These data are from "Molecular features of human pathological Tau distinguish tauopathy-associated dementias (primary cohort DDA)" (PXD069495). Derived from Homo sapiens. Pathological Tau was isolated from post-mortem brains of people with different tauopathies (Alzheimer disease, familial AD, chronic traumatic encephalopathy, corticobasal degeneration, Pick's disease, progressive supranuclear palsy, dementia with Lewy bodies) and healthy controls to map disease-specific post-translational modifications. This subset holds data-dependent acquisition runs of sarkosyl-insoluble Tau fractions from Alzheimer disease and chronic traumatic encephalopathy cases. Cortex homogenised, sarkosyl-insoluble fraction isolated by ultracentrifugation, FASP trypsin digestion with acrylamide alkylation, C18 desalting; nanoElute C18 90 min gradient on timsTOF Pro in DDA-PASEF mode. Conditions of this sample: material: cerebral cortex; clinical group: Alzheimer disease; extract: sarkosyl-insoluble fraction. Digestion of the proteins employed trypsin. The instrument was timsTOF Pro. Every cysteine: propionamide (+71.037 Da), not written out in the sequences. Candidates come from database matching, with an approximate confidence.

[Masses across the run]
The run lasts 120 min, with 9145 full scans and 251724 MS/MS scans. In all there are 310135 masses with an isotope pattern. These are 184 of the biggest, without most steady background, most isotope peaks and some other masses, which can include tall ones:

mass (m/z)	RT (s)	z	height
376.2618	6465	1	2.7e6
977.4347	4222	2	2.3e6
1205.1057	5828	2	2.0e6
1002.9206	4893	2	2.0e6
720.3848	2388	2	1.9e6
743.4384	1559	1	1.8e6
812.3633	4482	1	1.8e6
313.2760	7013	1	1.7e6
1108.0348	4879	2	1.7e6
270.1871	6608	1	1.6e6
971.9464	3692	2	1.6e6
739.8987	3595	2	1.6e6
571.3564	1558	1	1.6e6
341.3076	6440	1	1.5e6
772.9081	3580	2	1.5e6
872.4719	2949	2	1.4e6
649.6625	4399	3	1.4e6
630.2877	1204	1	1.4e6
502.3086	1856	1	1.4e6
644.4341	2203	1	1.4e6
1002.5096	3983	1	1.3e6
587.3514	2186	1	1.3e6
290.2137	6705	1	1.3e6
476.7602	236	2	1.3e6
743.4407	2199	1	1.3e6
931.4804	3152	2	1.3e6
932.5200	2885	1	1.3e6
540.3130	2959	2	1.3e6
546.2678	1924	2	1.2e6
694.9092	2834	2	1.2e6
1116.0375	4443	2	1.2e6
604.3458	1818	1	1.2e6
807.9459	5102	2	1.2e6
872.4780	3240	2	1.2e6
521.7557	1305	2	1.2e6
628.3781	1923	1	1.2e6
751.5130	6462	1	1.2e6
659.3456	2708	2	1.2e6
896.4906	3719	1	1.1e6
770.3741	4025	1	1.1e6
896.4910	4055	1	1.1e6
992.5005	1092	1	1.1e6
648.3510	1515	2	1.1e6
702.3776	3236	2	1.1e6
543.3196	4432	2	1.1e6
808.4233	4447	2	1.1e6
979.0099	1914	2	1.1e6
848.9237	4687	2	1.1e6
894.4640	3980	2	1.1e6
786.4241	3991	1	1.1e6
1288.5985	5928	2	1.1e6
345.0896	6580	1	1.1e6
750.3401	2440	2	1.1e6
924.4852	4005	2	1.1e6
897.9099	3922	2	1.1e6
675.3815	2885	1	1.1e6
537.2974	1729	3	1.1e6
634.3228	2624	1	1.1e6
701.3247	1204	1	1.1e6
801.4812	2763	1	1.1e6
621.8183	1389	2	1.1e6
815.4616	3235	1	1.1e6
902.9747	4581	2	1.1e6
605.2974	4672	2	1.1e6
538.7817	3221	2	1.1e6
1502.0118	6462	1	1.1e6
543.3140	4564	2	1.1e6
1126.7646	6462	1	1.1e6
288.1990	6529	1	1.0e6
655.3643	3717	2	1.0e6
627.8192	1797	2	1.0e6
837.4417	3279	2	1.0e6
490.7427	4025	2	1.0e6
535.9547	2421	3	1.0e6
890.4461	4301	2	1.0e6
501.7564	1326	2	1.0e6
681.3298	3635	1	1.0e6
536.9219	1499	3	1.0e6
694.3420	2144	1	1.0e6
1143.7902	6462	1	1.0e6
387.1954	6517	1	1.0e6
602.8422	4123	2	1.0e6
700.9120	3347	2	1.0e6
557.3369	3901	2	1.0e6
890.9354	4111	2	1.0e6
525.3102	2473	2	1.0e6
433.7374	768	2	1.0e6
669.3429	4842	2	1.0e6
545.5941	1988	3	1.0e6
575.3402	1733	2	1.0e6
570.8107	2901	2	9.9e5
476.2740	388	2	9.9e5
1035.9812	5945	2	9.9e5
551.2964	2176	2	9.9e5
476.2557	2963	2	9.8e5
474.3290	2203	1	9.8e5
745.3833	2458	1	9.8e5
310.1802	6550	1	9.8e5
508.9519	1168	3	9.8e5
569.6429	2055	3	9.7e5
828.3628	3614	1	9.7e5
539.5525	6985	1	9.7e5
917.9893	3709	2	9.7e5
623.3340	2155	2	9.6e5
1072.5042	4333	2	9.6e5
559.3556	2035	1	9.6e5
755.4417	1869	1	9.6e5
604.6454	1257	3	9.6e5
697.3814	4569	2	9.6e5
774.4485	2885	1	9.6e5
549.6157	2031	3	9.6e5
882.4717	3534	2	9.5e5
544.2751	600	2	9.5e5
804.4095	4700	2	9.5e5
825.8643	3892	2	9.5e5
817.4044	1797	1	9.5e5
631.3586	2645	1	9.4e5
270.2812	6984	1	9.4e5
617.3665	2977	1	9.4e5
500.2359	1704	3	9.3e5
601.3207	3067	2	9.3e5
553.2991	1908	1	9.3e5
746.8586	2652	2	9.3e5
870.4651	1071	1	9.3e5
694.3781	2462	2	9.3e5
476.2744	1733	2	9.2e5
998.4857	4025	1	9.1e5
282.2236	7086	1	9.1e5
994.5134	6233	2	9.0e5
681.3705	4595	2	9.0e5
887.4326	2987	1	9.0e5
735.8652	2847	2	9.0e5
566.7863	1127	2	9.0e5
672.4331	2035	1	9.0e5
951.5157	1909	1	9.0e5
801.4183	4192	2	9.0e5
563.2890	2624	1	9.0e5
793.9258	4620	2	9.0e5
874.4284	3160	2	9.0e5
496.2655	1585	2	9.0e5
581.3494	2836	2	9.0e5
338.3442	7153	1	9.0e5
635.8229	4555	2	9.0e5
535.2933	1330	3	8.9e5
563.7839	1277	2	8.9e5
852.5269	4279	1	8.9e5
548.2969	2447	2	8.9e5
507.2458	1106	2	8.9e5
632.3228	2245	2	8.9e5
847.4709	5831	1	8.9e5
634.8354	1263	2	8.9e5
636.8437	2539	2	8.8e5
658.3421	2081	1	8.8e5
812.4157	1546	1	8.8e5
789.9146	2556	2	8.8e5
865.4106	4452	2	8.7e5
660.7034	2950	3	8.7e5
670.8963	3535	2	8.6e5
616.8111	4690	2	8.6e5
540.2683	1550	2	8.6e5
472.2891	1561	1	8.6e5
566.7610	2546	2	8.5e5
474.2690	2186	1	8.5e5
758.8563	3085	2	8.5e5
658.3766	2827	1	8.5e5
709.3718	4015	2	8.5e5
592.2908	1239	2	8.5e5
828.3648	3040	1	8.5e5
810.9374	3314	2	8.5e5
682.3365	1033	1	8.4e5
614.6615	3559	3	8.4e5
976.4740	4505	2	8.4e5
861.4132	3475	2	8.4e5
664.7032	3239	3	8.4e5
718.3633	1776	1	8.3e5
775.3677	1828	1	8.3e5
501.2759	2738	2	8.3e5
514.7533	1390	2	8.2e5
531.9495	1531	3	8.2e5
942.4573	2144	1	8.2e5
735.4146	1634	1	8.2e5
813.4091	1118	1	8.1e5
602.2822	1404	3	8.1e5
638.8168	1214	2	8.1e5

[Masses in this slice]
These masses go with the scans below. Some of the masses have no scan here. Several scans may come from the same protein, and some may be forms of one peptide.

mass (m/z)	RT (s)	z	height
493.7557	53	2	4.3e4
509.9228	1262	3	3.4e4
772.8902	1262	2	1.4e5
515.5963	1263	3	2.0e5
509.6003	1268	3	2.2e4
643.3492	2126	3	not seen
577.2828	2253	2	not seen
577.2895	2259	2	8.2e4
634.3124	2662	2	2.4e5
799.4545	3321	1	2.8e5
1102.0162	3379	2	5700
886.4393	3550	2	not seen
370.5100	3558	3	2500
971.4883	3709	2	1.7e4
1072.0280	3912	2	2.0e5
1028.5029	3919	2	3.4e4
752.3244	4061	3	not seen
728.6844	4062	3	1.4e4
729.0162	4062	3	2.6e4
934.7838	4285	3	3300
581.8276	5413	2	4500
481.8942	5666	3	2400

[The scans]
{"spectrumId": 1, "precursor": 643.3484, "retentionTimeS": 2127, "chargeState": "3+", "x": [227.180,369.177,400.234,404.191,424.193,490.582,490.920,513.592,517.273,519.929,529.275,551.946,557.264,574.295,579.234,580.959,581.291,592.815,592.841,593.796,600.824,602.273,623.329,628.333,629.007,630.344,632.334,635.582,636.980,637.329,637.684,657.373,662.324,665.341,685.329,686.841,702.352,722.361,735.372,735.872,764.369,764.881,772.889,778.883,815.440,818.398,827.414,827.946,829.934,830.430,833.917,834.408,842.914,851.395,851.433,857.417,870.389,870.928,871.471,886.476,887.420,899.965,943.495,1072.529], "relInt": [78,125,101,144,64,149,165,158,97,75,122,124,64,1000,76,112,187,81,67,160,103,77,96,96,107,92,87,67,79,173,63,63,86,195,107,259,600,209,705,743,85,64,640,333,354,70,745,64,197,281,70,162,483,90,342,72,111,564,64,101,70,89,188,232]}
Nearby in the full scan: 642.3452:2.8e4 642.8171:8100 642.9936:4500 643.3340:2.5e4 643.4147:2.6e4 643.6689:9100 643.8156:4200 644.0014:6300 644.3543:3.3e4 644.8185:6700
Candidates, best first:
1. IIR[+0.9840]TNEKEQLQGLNDR - probable, 90%
From: Alpha-internexin (INA, Q16352)
Assigned peaks: y3 = 404.191, y4 = 517.273, y5 = 574.295, y6 = 702.352, y7 = 815.440, y8 = 943.495, y9 = 1072.529, y10(2+) = 600.824, y11(2+) = 665.341, y12(2+) = 722.361, y13(2+) = 772.889, y14(2+) = 851.433, b2 = 227.180, y5-NH3 = 557.264, y6-NH3 = 685.329, y13-NH3(2+) = 764.369, y14-NH3(2+) = 842.914

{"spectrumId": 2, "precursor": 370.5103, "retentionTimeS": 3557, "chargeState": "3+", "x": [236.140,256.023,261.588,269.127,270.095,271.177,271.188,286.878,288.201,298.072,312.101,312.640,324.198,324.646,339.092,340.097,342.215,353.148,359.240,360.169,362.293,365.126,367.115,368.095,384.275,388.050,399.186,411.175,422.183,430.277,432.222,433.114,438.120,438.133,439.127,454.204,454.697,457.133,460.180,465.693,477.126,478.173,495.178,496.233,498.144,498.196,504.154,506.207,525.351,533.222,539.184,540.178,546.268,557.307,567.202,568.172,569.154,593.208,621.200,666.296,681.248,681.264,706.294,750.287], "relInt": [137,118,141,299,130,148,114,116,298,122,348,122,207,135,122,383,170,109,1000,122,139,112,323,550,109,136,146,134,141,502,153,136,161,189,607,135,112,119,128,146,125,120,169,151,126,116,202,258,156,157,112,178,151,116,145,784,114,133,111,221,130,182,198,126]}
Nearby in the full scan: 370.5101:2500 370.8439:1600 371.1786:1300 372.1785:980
Candidates, best first:
1. ALEAELAALR with an iron(III) ion in place of three protons (+52.911 Da); the site is not settled - uncertain, 40%
2. something unlisted - uncertain, 60%
From: Alpha-internexin (INA, Q16352), if the peptide is right
Assigned peaks: y2 = 288.201, y3 = 359.240, y4 = 430.277, b4 = 438.120, y2-NH3 = 271.177, y3-NH3 = 342.215, y8-H2O(2+) = 454.204, y8-NH3(2+) = 454.697, a3 = 339.092

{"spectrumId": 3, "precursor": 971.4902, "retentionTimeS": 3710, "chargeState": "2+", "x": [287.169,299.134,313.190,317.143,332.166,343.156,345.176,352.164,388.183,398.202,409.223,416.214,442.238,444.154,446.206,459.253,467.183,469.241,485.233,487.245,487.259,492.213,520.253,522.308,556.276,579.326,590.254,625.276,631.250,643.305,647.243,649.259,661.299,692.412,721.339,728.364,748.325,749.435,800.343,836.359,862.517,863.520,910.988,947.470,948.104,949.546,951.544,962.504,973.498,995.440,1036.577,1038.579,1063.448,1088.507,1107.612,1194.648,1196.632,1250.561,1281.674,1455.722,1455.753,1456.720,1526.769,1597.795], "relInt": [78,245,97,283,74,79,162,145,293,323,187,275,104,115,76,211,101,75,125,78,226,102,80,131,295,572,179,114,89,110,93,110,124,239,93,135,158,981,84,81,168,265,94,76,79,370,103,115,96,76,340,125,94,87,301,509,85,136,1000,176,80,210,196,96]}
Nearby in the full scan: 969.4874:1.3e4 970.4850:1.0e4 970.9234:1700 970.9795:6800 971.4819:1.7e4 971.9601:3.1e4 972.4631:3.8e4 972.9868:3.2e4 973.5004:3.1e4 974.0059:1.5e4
Candidates, best first:
1. VASSAACSSASSLGLGLAYR - secure, 99%
From: Alpha-internexin (INA, Q16352)
Assigned peaks: y3 = 409.223, y4 = 522.308, y5 = 579.326, y6 = 692.412, y7 = 749.435, y8 = 862.517, y9 = 949.546, y10 = 1036.577, y11 = 1107.612, y12 = 1194.648, y13 = 1281.674, y14 = 1455.722, y14(2+) = 728.364, y15 = 1526.769, y16 = 1597.795, b4 = 345.176, b5 = 416.214, b6 = 487.245, b7 = 661.299, b8 = 748.325, b14 = 1250.561, b5-H2O = 398.202, b6-H2O = 469.241, a6 = 459.253, ASSA internal = 317.143, y14 isotope = 1456.720

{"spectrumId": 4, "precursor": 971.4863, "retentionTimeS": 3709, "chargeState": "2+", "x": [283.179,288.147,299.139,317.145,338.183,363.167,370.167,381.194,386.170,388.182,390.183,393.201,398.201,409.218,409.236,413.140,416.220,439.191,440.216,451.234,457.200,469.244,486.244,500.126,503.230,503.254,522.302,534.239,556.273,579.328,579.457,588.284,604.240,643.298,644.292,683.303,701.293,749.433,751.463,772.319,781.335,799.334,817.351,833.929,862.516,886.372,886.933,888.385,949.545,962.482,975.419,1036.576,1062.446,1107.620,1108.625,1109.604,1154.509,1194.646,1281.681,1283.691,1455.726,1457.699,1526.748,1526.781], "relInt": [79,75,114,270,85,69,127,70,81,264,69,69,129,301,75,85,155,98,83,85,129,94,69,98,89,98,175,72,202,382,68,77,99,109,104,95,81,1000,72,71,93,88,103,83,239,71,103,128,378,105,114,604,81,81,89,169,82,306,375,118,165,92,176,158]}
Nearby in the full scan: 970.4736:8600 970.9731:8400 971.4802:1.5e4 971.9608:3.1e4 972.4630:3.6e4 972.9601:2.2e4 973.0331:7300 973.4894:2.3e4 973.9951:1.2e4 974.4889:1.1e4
Same precursor as scan 3 and at about the same time. Shared peaks include scan 3's y8, y9, y10, y11, y12, y13, y14 and y15.
Candidates, best first:
1. VASSAACSSASSLGLGLAYR - secure, 99%
From: Alpha-internexin (INA, Q16352)
Assigned peaks: y2 = 338.183, y3 = 409.218, y4 = 522.302, y5 = 579.328, y7 = 749.433, y8 = 862.516, y9 = 949.545, y10 = 1036.576, y11 = 1107.620, y12 = 1194.646, y13 = 1281.681, y14 = 1455.726, y15 = 1526.748, b5 = 416.220, y17-H2O(2+) = 833.929, b5-H2O = 398.201, b6-H2O = 469.244, b7-H2O = 643.298, b9-H2O = 817.351, b10-H2O = 888.385, b11-H2O = 975.419, b12-H2O = 1062.446, precursor-H2O(2+) = 962.482, ASSA internal = 317.145, y11 isotope = 1108.625

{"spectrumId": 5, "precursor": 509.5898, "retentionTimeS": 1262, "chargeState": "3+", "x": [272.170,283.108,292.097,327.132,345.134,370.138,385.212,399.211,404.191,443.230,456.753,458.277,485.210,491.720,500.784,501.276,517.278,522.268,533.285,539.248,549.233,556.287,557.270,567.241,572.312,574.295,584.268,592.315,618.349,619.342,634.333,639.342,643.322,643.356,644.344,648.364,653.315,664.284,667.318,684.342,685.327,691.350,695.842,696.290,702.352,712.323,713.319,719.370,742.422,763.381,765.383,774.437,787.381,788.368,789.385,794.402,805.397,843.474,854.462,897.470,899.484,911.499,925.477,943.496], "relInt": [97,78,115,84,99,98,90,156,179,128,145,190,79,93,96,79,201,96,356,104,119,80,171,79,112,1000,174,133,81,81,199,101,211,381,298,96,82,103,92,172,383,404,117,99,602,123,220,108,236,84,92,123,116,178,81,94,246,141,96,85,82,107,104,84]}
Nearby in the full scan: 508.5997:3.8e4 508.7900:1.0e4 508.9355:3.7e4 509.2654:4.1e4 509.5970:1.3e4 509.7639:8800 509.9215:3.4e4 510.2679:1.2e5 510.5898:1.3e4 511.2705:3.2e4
Candidates, best first:
1. T[-18.0106]NEKEQLQGLNDR - uncertain, 45%
2. TNE[-18.0106]KEQLQGLNDR - outside chance, 25%
3. TNEKE[-18.0106]QLQGLNDR - outside chance, 20%
4. something unlisted - outside chance, 10%
Same sequence; the site is what is uncertain.
From: Alpha-internexin (INA, Q16352)
Assigned peaks (top candidate): y3 = 404.191, y4 = 517.278, y5 = 574.295, y6 = 702.352, y8 = 943.496, b3 = 327.132, b5 = 584.268, b6 = 712.323, y5-H2O = 556.287, y5-NH3 = 557.270, y6-H2O = 684.342, y6-NH3 = 685.327, y7-H2O(2+) = 399.211, y8-H2O = 925.477, y10-NH3(2+) = 592.315, b5-NH3 = 567.241

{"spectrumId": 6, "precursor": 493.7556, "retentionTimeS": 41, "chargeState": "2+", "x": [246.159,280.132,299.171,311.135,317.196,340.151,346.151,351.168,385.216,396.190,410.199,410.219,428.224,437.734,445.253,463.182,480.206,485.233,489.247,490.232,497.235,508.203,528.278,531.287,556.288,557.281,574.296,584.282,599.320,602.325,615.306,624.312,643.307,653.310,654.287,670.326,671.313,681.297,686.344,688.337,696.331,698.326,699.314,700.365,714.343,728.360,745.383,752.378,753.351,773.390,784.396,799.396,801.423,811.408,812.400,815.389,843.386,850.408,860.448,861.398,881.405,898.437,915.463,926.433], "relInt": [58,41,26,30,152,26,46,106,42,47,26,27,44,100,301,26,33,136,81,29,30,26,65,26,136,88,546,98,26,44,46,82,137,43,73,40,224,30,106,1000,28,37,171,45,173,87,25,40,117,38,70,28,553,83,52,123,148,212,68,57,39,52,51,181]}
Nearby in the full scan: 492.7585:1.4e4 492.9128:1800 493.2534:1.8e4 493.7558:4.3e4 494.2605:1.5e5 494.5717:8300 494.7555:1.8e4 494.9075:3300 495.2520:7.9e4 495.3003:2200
Candidates, best first:
1. ANLNEQAAR - secure, 99%
From: Alpha-internexin (INA, Q16352)
Assigned peaks: y2 = 246.159, y3 = 317.196, y4 = 445.253, y5 = 574.296, y6 = 688.337, y7 = 801.423, y8 = 915.463, b3 = 299.171, b6 = 670.326, b8 = 812.400, y4-NH3 = 428.224, y5-H2O = 556.288, y6-NH3 = 671.313, y7-NH3 = 784.396, y8-NH3 = 898.437, b4-NH3 = 396.190, precursor-NH3(2+) = 485.233

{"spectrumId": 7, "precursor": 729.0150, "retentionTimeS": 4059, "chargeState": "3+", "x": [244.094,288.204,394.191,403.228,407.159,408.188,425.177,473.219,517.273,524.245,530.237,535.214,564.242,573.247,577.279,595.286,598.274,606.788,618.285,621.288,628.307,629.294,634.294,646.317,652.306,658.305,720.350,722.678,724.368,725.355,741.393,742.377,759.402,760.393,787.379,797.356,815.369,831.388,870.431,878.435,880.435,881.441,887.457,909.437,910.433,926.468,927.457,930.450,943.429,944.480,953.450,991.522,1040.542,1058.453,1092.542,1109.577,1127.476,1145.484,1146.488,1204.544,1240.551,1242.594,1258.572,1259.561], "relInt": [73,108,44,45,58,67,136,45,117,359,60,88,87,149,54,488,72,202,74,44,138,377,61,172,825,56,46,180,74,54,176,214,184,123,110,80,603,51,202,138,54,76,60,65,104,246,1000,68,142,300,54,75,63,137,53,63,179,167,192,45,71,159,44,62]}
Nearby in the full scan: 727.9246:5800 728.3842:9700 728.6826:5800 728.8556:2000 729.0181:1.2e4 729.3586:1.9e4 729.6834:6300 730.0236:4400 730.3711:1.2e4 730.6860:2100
Candidates, best first:
1. HSAEVAGYQDSIGQ[-17.0265]LENDLR - favoured, 70%
2. something unlisted - outside chance, 30%
From: Alpha-internexin (INA, Q16352), if the peptide is right
Assigned peaks: y2 = 288.204, y3 = 403.228, y4 = 517.273, y5 = 646.317, y6 = 759.402, y7 = 870.431, y8 = 927.457, y9 = 1040.542, y11 = 1242.594, y15(2+) = 831.388, b4 = 425.177, b5 = 524.245, b6 = 595.286, b7 = 652.306, b8 = 815.369, b8(2+) = 408.188, b9 = 943.429, b10 = 1058.453, b11 = 1145.484, b11(2+) = 573.247, b12 = 1258.572, b13(2+) = 658.305, y5-H2O = 628.307, y5-NH3 = 629.294, y6-H2O = 741.393, y6-NH3 = 742.377, y8-H2O = 909.437, y8-NH3 = 910.433, b6-H2O = 577.279, b7-H2O = 634.294, b8-H2O = 797.356, b11-H2O = 1127.476, b11-H2O(2+) = 564.242, b12-H2O = 1240.551, a8 = 787.379, QD internal = 244.094, YQD internal = 407.159, b11 isotope = 1146.488

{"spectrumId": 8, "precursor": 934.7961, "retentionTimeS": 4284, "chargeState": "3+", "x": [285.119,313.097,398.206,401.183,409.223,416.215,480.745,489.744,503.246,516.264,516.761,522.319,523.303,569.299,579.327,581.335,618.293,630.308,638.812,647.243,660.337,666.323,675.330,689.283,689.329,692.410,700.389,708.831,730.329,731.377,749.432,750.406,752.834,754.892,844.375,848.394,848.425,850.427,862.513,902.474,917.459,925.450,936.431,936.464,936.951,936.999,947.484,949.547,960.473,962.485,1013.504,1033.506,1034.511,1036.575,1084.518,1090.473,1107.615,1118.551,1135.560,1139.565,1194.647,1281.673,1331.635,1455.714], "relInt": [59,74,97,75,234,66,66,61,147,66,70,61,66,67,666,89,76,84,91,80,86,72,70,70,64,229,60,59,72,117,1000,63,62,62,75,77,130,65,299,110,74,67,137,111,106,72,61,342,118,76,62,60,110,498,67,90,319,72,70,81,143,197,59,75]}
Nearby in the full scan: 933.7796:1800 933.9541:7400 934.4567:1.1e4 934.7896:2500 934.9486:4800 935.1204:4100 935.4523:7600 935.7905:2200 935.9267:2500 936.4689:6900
Against scan 3, the neutral mass is about 860.40 Da heavier. The peaks in common include scan 3's y7, y8, y9, y10, y11, y12, y13 and y14.
Candidates, best first:
1. SQSLSR[+0.9840]SNVASSAACSSASSLGLGLAYR - probable, 90%
From: Alpha-internexin (INA, Q16352)
Assigned peaks: y3 = 409.223, y5 = 579.327, y6 = 692.410, y7 = 749.432, y8 = 862.513, y9 = 949.547, y10 = 1036.575, y11 = 1107.615, y12 = 1194.647, y13 = 1281.673, y14 = 1455.714, b4 = 416.215, b5 = 503.246, b6 = 660.337, b9 = 960.473, b9(2+) = 480.745, b10(2+) = 516.264, b11 = 1118.551, b13(2+) = 638.812, b17(2+) = 848.394, y15-H2O(2+) = 754.892, y20-H2O(2+) = 962.485, b3-H2O = 285.119, b4-H2O = 398.206, b7-NH3 = 730.329, b8-NH3 = 844.375, b10-H2O = 1013.504, b13-NH3(2+) = 630.308, b15-NH3(2+) = 752.834, b10(2+) isotope = 516.761

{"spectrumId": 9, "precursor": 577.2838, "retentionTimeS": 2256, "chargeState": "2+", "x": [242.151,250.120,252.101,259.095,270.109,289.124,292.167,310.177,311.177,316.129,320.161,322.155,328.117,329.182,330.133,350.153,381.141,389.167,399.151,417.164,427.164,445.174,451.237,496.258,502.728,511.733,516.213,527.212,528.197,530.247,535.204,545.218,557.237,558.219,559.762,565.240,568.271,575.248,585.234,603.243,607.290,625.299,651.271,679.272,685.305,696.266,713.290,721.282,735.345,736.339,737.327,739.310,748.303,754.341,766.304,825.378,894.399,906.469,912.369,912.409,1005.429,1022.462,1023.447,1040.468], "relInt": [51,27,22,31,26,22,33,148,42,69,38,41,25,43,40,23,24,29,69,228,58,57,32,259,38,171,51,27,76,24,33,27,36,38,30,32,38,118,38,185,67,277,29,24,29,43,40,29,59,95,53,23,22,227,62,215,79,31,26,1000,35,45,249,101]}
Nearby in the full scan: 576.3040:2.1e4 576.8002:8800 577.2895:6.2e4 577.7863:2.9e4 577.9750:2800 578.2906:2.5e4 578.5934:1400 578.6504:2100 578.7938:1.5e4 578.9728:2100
Candidates, best first:
1. LQSAEEWYK - secure, 99%
From: Alpha-internexin (INA, Q16352)
Assigned peaks: y2 = 310.177, y3 = 496.258, y4 = 625.299, y5 = 754.341, y6 = 825.378, y7 = 912.409, y8 = 1040.468, b2 = 242.151, b3 = 329.182, y2-H2O = 292.167, y4-H2O = 607.290, y5-H2O = 736.339, y7-H2O = 894.399, y8-H2O = 1022.462, y8-NH3 = 1023.447, y8-H2O(2+) = 511.733, precursor-H2O(2+) = 568.271, EW internal = 316.129, WY-CO internal = 322.155, WY internal = 350.153, SAEE internal = 417.164, EEW-H2O internal = 427.164, EEW internal = 445.174, AEEW internal = 516.213

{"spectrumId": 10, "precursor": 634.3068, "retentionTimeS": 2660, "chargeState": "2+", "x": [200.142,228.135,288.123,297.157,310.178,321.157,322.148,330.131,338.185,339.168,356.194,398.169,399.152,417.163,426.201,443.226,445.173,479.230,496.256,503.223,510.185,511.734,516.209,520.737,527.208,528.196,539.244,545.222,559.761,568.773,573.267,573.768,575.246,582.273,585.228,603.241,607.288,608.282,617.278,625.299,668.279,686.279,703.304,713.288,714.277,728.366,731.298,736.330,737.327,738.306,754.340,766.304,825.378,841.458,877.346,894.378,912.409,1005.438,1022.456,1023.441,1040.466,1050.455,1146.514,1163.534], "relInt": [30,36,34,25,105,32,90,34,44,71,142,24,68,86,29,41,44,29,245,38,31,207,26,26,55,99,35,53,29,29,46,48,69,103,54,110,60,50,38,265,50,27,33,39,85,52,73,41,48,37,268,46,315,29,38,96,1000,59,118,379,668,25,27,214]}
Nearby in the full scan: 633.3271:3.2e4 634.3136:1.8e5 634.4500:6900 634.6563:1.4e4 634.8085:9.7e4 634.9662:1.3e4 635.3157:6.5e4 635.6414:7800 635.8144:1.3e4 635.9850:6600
Compared with scan 9, this peptide measures about 114.05 Da heavier. Shared peaks include that scan's y2, y3, y4, y5, y6, y7 and y8. Moved by the same mass: that scan's b2 to 356.194 (b3 here), b3 to 443.226 (b4 here).
Candidates, best first:
1. NLQSAEEWYK - secure, 99%
From: Alpha-internexin (INA, Q16352)
Assigned peaks: y2 = 310.178, y3 = 496.256, y4 = 625.299, y5 = 754.340, y6 = 825.378, y7 = 912.409, y8 = 1040.466, y8(2+) = 520.737, b2 = 228.135, b3 = 356.194, b4 = 443.226, y3-NH3 = 479.230, y4-H2O = 607.288, y5-H2O = 736.330, y8-H2O = 1022.456, y8-NH3 = 1023.441, y8-H2O(2+) = 511.734, y9-NH3(2+) = 568.773, b3-H2O = 338.185, b3-NH3 = 339.168, b4-NH3 = 426.201, a2 = 200.142, AEE internal = 330.131, SAEE internal = 417.163, EEW internal = 445.173, AEEW internal = 516.209

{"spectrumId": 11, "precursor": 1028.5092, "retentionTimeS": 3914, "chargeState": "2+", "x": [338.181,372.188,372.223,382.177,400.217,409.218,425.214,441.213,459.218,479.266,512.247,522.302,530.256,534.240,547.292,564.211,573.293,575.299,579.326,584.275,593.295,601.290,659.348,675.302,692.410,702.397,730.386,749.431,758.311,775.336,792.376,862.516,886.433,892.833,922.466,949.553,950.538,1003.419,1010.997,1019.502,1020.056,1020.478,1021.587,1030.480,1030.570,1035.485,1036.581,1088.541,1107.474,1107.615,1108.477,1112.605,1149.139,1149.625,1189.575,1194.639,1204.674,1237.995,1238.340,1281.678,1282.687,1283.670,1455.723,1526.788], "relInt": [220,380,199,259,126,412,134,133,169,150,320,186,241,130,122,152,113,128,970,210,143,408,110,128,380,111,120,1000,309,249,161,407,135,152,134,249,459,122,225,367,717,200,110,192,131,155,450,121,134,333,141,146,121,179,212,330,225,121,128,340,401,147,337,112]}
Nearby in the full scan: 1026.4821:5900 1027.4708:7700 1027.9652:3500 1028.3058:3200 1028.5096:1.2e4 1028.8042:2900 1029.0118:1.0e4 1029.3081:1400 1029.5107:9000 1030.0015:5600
Relative to scan 3, this peptide measures about 114.04 Da heavier. Shared peaks include scan 3's y7, y8, y9, y10, y11, y12, y13 and y14. Shifted by that mass: that scan's b4 to 459.218 (b5 here), b5 to 530.256 (b6 here), b6 to 601.290 (b7 here), b7 to 775.336 (b8 here).
Candidates, best first:
1. NVASSAACSSASSLGLGLAYR - secure, 99%
From: Alpha-internexin (INA, Q16352)
Assigned peaks: y2 = 338.181, y3 = 409.218, y4 = 522.302, y5 = 579.326, y6 = 692.410, y7 = 749.431, y8 = 862.516, y9 = 949.553, y10 = 1036.581, y11 = 1107.615, y12 = 1194.639, y13 = 1281.678, y14 = 1455.723, y18(2+) = 886.433, b4 = 372.188, b5 = 459.218, b6 = 530.256, b7 = 601.290, b8 = 775.336, b12 = 1107.474, b5-H2O = 441.213, b6-H2O = 512.247, b7-NH3 = 584.275, b8-NH3 = 758.311, b11-NH3 = 1003.419, precursor-H2O(2+) = 1019.502, b12 isotope = 1108.477, y13 isotope = 1282.687

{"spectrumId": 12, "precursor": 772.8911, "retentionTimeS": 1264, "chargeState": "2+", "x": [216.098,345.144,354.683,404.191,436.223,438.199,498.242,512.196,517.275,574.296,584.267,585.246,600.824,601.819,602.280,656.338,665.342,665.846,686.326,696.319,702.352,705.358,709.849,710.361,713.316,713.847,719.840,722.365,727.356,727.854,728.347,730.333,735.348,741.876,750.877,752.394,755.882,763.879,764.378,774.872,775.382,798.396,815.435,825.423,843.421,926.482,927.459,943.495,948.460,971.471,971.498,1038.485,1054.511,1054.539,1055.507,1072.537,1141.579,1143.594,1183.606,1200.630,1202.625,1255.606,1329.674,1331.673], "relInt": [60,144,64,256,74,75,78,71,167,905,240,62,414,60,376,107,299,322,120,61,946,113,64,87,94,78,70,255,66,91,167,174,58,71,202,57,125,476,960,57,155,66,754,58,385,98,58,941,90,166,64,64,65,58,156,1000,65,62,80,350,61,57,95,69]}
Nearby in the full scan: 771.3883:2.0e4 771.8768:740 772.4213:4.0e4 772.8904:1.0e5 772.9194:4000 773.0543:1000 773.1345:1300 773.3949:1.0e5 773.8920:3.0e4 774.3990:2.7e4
Against scan 1, the neutral mass is about 383.26 Da lighter. Shared peaks include that scan's y5, y6, y7, y8, y9, y10(2+), y11(2+) and y12(2+).
Candidates, best first:
1. TNEKEQLQGLNDR - secure, 99%
From: Alpha-internexin (INA, Q16352)
Assigned peaks: y3 = 404.191, y4 = 517.275, y5 = 574.296, y6 = 702.352, y7 = 815.435, y8 = 943.495, y9 = 1072.537, y10 = 1200.630, y10(2+) = 600.824, y11 = 1329.674, y11(2+) = 665.342, y12(2+) = 722.365, b2 = 216.098, b3 = 345.144, b5 = 602.280, b6 = 730.333, b7 = 843.421, b8 = 971.471, b10 = 1141.579, y8-NH3 = 926.482, y9-H2O = 1054.539, y9-NH3 = 1055.507, y10-NH3 = 1183.606, y11-H2O(2+) = 656.338, y12-NH3(2+) = 713.847, b5-H2O = 584.267, b5-NH3 = 585.246, b6-NH3 = 713.316, b7-H2O = 825.423, precursor-H2O(2+) = 763.879, precursor-NH3(2+) = 764.378, y11(2+) isotope = 665.846

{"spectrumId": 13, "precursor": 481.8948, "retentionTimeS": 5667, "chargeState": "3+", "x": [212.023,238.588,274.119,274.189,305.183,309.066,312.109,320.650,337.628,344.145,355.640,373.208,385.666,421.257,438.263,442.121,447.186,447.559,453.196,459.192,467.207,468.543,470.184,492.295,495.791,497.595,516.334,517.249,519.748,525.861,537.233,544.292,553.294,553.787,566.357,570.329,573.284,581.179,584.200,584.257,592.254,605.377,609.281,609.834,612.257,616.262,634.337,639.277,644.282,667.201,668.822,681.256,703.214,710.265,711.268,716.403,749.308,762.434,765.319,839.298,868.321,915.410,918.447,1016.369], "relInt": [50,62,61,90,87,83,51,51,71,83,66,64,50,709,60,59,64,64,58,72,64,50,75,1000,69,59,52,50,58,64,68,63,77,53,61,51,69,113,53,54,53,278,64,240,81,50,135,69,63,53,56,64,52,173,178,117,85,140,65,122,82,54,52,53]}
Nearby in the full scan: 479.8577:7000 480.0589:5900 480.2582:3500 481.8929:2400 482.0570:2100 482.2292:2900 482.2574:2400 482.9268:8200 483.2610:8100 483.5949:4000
Candidates, best first:
1. VESLLDELAFVR plus an iron(III) ion in place of three protons (+52.911 Da), site not determined - uncertain, 40%
2. something unlisted - uncertain, 60%
From: Alpha-internexin (INA, Q16352), if the peptide is right
Assigned peaks: y2 = 274.189, y3 = 421.257, y4 = 492.295, y5 = 605.377, b6 = 710.265, b7 = 839.298, y6-H2O = 716.403

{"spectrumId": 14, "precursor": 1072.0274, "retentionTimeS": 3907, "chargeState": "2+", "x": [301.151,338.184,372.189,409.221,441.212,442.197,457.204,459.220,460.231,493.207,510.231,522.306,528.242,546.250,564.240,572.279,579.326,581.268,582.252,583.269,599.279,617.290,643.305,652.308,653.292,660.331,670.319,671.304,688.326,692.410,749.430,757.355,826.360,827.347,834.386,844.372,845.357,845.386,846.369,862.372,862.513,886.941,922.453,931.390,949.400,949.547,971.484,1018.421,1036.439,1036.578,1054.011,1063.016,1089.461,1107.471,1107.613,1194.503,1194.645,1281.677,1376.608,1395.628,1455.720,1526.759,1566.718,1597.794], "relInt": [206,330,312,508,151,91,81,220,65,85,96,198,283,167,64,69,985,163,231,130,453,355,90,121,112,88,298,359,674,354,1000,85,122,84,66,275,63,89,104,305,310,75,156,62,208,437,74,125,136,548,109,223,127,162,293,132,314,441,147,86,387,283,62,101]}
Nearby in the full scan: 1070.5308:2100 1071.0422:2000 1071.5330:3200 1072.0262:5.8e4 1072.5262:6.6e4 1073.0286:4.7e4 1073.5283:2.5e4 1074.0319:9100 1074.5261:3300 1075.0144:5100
Against scan 11, the neutral mass is about 87.04 Da heavier. The peaks in common include scan 11's y7, y8, y9, y10, y11, y12, y13 and y14. Moved by the same mass: that scan's b4 to 459.220 (b5 here), b5 to 546.250 (b6 here), b6 to 617.290 (b7 here), b7 to 688.326 (b8 here), b8 to 862.372 (b9 here).
Candidates, best first:
1. SNVASSAACSSASSLGLGLAYR - secure, 99%
From: Alpha-internexin (INA, Q16352)
Assigned peaks: y2 = 338.184, y3 = 409.221, y4 = 522.306, y5 = 579.326, y6 = 692.410, y7 = 749.430, y8 = 862.513, y9 = 949.547, y10 = 1036.578, y11 = 1107.613, y12 = 1194.645, y13 = 1281.677, y14 = 1455.720, y15 = 1526.759, y16 = 1597.794, y20(2+) = 971.484, b3 = 301.151, b4 = 372.189, b5 = 459.220, b6 = 546.250, b7 = 617.290, b8 = 688.326, b9 = 862.372, b10 = 949.400, b11 = 1036.439, b12 = 1107.471, b13 = 1194.503, b5-H2O = 441.212, b5-NH3 = 442.197, b6-H2O = 528.242, b7-H2O = 599.279, b8-H2O = 670.319, b8-NH3 = 671.304, b9-H2O = 844.372, b9-NH3 = 845.357, b10-H2O = 931.390, b11-H2O = 1018.421, b12-H2O = 1089.461, b15-H2O = 1376.608, a8 = 660.331, precursor-H2O(2+) = 1063.016

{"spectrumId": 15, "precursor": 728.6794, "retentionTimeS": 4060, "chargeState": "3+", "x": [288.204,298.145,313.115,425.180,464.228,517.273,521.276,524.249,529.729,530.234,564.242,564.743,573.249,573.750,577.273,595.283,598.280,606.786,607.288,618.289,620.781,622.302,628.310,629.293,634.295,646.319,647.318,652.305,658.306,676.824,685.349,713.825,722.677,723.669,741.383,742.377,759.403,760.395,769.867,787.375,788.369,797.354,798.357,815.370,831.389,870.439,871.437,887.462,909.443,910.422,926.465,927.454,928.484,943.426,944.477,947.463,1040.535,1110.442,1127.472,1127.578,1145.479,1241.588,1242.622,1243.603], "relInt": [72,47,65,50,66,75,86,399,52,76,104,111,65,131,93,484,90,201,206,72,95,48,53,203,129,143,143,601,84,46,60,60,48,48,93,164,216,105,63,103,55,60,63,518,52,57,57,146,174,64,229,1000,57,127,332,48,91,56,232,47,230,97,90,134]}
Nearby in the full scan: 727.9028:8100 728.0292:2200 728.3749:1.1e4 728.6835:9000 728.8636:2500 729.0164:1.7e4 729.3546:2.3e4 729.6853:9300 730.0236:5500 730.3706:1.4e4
Candidates, best first: unassigned

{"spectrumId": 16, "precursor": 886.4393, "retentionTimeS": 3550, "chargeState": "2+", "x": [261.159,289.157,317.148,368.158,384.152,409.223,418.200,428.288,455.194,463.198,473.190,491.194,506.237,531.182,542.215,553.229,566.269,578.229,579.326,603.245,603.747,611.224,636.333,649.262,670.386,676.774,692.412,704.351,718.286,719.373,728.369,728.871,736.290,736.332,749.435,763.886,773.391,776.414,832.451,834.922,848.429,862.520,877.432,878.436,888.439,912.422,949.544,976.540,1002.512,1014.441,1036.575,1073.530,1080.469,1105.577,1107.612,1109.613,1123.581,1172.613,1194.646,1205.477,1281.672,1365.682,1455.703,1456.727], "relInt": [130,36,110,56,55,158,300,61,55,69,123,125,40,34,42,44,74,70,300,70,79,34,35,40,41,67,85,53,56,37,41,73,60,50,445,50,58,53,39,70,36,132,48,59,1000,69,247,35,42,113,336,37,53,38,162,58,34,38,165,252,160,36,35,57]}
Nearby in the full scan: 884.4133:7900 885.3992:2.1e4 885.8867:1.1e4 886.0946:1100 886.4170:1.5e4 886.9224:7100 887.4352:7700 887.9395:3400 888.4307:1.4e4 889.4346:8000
Against scan 4, the neutral mass is about 170.09 Da lighter. Shared peaks include that scan's y7, y8, y9, y10, y11, y12, y13 and y14.
Candidates, best first:
1. SSAACSSASSLGLGLAYR - secure, 99%
From: Alpha-internexin (INA, Q16352)
Assigned peaks: y3 = 409.223, y5 = 579.326, y6 = 692.412, y7 = 749.435, y8 = 862.520, y9 = 949.544, y10 = 1036.575, y11 = 1107.612, y12 = 1194.646, y13 = 1281.672, y14 = 1455.703, y14(2+) = 728.369, y15(2+) = 763.886, b4 = 317.148, b5 = 491.194, b6 = 578.229, b8 = 736.290, b12 = 1080.469, y14-H2O(2+) = 719.373, b5-H2O = 473.190, b8-H2O = 718.286, a5 = 463.198, precursor-H2O(2+) = 877.432, y14(2+) isotope = 728.871

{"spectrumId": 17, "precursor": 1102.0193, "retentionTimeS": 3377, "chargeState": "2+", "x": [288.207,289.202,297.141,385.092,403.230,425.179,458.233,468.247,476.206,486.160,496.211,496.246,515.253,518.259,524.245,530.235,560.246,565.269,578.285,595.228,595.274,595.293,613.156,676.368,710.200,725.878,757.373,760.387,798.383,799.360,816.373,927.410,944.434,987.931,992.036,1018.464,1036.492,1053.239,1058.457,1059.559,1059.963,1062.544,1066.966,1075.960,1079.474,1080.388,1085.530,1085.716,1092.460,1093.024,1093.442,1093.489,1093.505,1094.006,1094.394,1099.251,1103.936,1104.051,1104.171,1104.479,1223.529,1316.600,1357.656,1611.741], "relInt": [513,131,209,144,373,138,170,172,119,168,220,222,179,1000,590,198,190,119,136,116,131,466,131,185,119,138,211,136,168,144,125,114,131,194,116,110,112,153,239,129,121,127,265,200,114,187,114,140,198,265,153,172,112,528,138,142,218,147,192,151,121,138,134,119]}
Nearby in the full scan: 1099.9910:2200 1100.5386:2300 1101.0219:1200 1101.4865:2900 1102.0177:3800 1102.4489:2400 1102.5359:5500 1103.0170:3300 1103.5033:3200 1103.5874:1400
Candidates, best first:
1. HSAEVAGYQDSIGQLEN[+0.9840]DLR - probable, 90%
From: Alpha-internexin (INA, Q16352)
Assigned peaks: y2 = 288.207, y3 = 403.230, y4 = 518.259, y6 = 760.387, b4 = 425.179, b5 = 524.245, b10 = 1058.457, precursor-H2O(2+) = 1093.024, precursor-NH3(2+) = 1093.505

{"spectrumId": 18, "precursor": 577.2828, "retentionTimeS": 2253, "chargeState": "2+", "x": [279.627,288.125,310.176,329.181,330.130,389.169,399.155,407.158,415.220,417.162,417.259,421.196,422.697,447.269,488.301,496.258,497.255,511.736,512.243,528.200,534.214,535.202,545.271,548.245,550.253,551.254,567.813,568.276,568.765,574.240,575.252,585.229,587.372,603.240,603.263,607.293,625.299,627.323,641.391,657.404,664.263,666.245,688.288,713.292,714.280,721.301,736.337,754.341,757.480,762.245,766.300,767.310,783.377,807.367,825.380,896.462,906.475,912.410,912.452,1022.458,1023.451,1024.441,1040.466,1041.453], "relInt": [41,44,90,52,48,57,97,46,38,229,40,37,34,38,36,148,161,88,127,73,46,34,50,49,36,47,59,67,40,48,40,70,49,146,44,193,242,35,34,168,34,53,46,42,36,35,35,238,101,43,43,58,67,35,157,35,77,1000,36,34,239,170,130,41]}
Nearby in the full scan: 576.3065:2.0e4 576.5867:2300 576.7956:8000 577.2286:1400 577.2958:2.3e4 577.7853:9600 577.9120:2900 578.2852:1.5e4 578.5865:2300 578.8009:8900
Same precursor as scan 9 and at about the same time. Shared peaks include that scan's b3, y2, y3, y4, y5, y6, y7 and y8.
Candidates, best first:
1. LQSAEEWYK - secure, 99%
From: Alpha-internexin (INA, Q16352)
Assigned peaks: y2 = 310.176, y3 = 496.258, y4 = 625.299, y5 = 754.341, y6 = 825.380, y7 = 912.410, y8 = 1040.466, b3 = 329.181, y4-H2O = 607.293, y5-H2O = 736.337, y6-H2O = 807.367, y8-H2O = 1022.458, y8-NH3 = 1023.451, y8-H2O(2+) = 511.736, precursor-H2O(2+) = 568.276, precursor-NH3(2+) = 568.765, AEE internal = 330.130, SAEE internal = 417.162

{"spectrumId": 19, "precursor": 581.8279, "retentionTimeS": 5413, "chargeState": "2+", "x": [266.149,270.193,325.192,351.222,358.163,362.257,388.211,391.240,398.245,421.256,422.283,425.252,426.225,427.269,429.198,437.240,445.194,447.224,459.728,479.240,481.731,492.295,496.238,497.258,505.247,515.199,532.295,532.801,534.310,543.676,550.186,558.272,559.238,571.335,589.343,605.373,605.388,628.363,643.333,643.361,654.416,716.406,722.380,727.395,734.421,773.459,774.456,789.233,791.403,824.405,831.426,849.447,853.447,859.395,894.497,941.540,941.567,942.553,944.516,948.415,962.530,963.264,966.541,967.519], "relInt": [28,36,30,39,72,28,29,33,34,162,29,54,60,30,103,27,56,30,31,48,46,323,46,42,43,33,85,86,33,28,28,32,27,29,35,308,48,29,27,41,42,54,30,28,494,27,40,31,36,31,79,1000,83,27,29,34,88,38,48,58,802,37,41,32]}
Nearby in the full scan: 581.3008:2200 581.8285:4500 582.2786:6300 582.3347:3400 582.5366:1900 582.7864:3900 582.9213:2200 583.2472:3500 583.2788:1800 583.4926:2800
Candidates, best first:
1. SLLDELAFVR - secure, 99%
From: Alpha-internexin (INA, Q16352)
Assigned peaks: y3 = 421.256, y4 = 492.295, y5 = 605.373, y6 = 734.421, y7 = 849.447, y8 = 962.530, b5 = 558.272, y6-H2O = 716.406, y8-H2O = 944.516, LDE internal = 358.163, DELA internal = 429.198

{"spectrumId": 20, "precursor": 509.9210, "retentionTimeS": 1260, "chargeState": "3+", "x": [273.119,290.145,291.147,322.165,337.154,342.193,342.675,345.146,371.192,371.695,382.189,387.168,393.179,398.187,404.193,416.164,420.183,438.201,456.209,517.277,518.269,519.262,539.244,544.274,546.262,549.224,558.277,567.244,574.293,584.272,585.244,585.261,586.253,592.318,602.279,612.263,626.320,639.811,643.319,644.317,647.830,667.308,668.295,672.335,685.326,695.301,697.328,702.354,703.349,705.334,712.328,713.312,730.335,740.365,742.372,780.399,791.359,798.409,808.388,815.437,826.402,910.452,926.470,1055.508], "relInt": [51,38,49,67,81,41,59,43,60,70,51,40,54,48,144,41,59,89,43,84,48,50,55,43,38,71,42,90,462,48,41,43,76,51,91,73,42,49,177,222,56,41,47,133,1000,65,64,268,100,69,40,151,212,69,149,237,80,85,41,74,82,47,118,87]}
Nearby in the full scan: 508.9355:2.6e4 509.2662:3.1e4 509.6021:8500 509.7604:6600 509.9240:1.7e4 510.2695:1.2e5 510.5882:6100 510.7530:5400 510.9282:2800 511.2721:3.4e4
Candidates, best first:
1. TNEKEQ[-17.0265]LQGLNDR - outside chance, 35%
2. TNEKEQLQ[-17.0265]GLNDR - outside chance, 30%
3. something unlisted - outside chance, 35%
Same sequence; the site is what is uncertain.
From: Alpha-internexin (INA, Q16352), if the peptide is right
Assigned peaks (top candidate): y2 = 290.145, y3 = 404.193, y4 = 517.277, y5 = 574.293, y6 = 702.354, y7 = 815.437, y8 = 926.470, y9 = 1055.508, y10(2+) = 592.318, b3 = 345.146, b5 = 602.279, b6 = 713.312, b7 = 826.402, y2-NH3 = 273.119, y3-NH3 = 387.168, y6-NH3 = 685.326, y6-H2O(2+) = 342.675, y7-NH3 = 798.409, y9-H2O(2+) = 519.262, y11-H2O(2+) = 647.830, y12-NH3(2+) = 705.334, b4-NH3 = 456.209, b5-H2O = 584.272, b5-NH3 = 585.244, b6-H2O = 695.301, b7-H2O = 808.388

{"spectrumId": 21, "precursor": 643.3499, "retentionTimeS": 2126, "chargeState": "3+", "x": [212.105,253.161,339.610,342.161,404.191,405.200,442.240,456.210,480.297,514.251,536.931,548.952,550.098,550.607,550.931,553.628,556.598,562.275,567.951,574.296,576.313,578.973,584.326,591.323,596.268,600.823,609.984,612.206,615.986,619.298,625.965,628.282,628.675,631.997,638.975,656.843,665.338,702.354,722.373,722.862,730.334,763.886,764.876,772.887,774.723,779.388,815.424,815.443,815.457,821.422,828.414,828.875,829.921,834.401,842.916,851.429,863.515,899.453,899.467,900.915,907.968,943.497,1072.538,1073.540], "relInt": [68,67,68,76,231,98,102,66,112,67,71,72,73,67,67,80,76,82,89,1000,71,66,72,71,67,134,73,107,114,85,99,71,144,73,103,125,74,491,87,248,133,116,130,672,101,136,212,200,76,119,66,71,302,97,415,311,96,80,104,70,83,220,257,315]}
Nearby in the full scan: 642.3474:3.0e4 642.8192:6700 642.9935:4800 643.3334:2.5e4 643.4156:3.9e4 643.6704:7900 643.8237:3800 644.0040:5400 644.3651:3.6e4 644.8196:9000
Same precursor as scan 1 and at about the same time. Recurring here: that scan's y7, y8, y9, y10(2+), y11(2+), y12(2+), y13(2+) and y14(2+).
Candidates, best first:
1. IIR[+0.9840]TNEKEQLQGLNDR - secure, 98%
From: Alpha-internexin (INA, Q16352)
Assigned peaks: y3 = 404.191, y5 = 574.296, y6 = 702.354, y7 = 815.443, y8 = 943.497, y9 = 1072.538, y10(2+) = 600.823, y11(2+) = 665.338, y12(2+) = 722.373, y13(2+) = 772.887, y14(2+) = 851.429, y15(2+) = 907.968, y13-H2O(2+) = 763.886, y14-NH3(2+) = 842.916, y15-NH3(2+) = 899.453, y9 isotope = 1073.540

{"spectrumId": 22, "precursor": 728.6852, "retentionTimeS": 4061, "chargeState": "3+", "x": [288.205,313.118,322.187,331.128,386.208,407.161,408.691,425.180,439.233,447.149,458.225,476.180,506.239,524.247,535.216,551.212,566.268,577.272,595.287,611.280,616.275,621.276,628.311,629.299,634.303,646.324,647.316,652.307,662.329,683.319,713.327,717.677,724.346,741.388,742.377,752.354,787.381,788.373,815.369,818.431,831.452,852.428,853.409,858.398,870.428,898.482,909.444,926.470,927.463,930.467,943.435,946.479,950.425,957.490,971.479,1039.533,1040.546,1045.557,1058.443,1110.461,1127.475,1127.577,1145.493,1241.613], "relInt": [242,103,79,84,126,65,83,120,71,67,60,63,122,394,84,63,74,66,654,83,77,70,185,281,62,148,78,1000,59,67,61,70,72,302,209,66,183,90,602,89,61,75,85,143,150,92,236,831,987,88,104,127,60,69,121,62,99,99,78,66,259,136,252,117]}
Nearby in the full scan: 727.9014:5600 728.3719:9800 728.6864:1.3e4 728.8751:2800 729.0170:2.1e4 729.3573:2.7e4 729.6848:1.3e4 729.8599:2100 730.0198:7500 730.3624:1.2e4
Candidates, best first:
1. HSAEVAGYQDSIGQLEND[-18.0106]LR - uncertain, 45%
2. HSAEVAGYQDSIGQLE[-18.0106]NDLR - uncertain, 40%
3. something unlisted - outside chance, 15%
Same sequence; the site is what is uncertain.
From: Alpha-internexin (INA, Q16352)
Assigned peaks (top candidate): y2 = 288.205, y5 = 628.311, y6 = 741.388, y8 = 926.470, y11 = 1241.613, b4 = 425.180, b5 = 524.247, b6 = 595.287, b7 = 652.307, b8 = 815.369, b9 = 943.435, b10 = 1058.443, b11 = 1145.493, y5-NH3 = 611.280, y7-NH3 = 852.428, y8-NH3 = 909.444, y18-H2O(2+) = 971.479, b4-H2O = 407.161, b5-H2O = 506.239, b6-H2O = 577.272, b7-H2O = 634.303, b11-H2O = 1127.475, b12-NH3(2+) = 621.276, b14-H2O(2+) = 713.327, QDS-H2O internal = 313.118, QDS internal = 331.128, SIGQ internal = 386.208

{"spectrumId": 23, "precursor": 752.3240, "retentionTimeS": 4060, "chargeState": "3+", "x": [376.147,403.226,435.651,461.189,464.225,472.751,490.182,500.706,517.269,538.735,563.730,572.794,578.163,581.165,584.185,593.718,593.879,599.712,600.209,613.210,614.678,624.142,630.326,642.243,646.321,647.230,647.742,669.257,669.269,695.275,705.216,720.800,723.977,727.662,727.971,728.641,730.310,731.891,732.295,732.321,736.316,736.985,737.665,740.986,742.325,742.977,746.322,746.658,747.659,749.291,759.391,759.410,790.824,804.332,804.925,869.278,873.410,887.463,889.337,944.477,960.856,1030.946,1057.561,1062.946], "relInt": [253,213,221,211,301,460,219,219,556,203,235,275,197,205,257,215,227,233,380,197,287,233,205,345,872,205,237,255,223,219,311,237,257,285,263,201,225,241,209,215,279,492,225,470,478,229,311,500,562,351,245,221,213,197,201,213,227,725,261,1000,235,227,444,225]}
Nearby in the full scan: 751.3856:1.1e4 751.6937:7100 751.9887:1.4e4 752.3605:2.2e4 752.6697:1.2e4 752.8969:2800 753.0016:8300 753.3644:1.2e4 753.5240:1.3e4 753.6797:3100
Candidates, best first:
1. HSAEVAGYQDSIGQLENDLR plus an iron(III) ion in place of three protons (+52.911 Da), site not determined - probable, 90%
From: Alpha-internexin (INA, Q16352)
Assigned peaks: y3 = 403.226, y4 = 517.269, y5 = 646.321, y6 = 759.391, y7 = 887.463, y8 = 944.477, y8(2+) = 472.751, y9 = 1057.561, y10(2+) = 572.794, y11(2+) = 630.326, b7 = 705.216, b11(2+) = 599.712, y8-NH3(2+) = 464.225, b12-H2O(2+) = 647.230, b12-NH3(2+) = 647.742, precursor-H2O(3+) = 746.322, precursor-NH3(3+) = 746.658

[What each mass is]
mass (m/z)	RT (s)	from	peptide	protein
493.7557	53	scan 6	ANLNEQAAR	INA
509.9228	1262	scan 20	TNEKEQ[-17.0265]LQGLNDR (only a guess)	INA, if the peptide is right
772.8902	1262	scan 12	TNEKEQLQGLNDR	INA
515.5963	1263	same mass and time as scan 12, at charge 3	TNEKEQLQGLNDR	INA
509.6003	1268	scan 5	T[-18.0106]NEKEQLQGLNDR (site uncertain)	INA
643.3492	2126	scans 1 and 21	IIR[+0.9840]TNEKEQLQGLNDR	INA
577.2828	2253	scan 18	LQSAEEWYK	INA
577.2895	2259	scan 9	LQSAEEWYK	INA
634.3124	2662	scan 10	NLQSAEEWYK	INA
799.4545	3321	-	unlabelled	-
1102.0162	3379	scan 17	HSAEVAGYQDSIGQLEN[+0.9840]DLR	INA
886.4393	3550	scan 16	SSAACSSASSLGLGLAYR	INA
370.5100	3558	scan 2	ALEAELAALR plus an iron(III) ion in place of three protons (+52.911 Da), site not determined (only a guess)	INA, if the peptide is right
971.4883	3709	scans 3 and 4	VASSAACSSASSLGLGLAYR	INA
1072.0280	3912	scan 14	SNVASSAACSSASSLGLGLAYR	INA
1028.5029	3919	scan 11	NVASSAACSSASSLGLGLAYR	INA
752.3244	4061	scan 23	HSAEVAGYQDSIGQLENDLR with an iron(III) ion in place of three protons (+52.911 Da) (unlocalised)	INA
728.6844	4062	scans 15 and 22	HSAEVAGYQDSIGQLEND[-18.0106]LR (site uncertain)	INA
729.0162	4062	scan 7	HSAEVAGYQDSIGQ[-17.0265]LENDLR (uncertain)	INA, if the peptide is right
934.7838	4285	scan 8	SQSLSR[+0.9840]SNVASSAACSSASSLGLGLAYR	INA
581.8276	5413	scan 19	SLLDELAFVR	INA
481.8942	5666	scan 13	VESLLDELAFVR, carrying an iron(III) ion in place of three protons (+52.911 Da) at an undetermined site (only a guess)	INA, if the peptide is right

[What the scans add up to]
- Scans 1, 3, 4, 5, 6, 8, 9, 10, 11, 12, 14, 16, 17, 18, 19, 21, 22 and 23: 12 peptides of Alpha-internexin (INA, Q16352). These scans cover residues 40-67, 89-104, 219-228, 279-288, 292-300 and 347-366 of its 499 residues. Scans 2, 7, 13 and 20 may belong here too.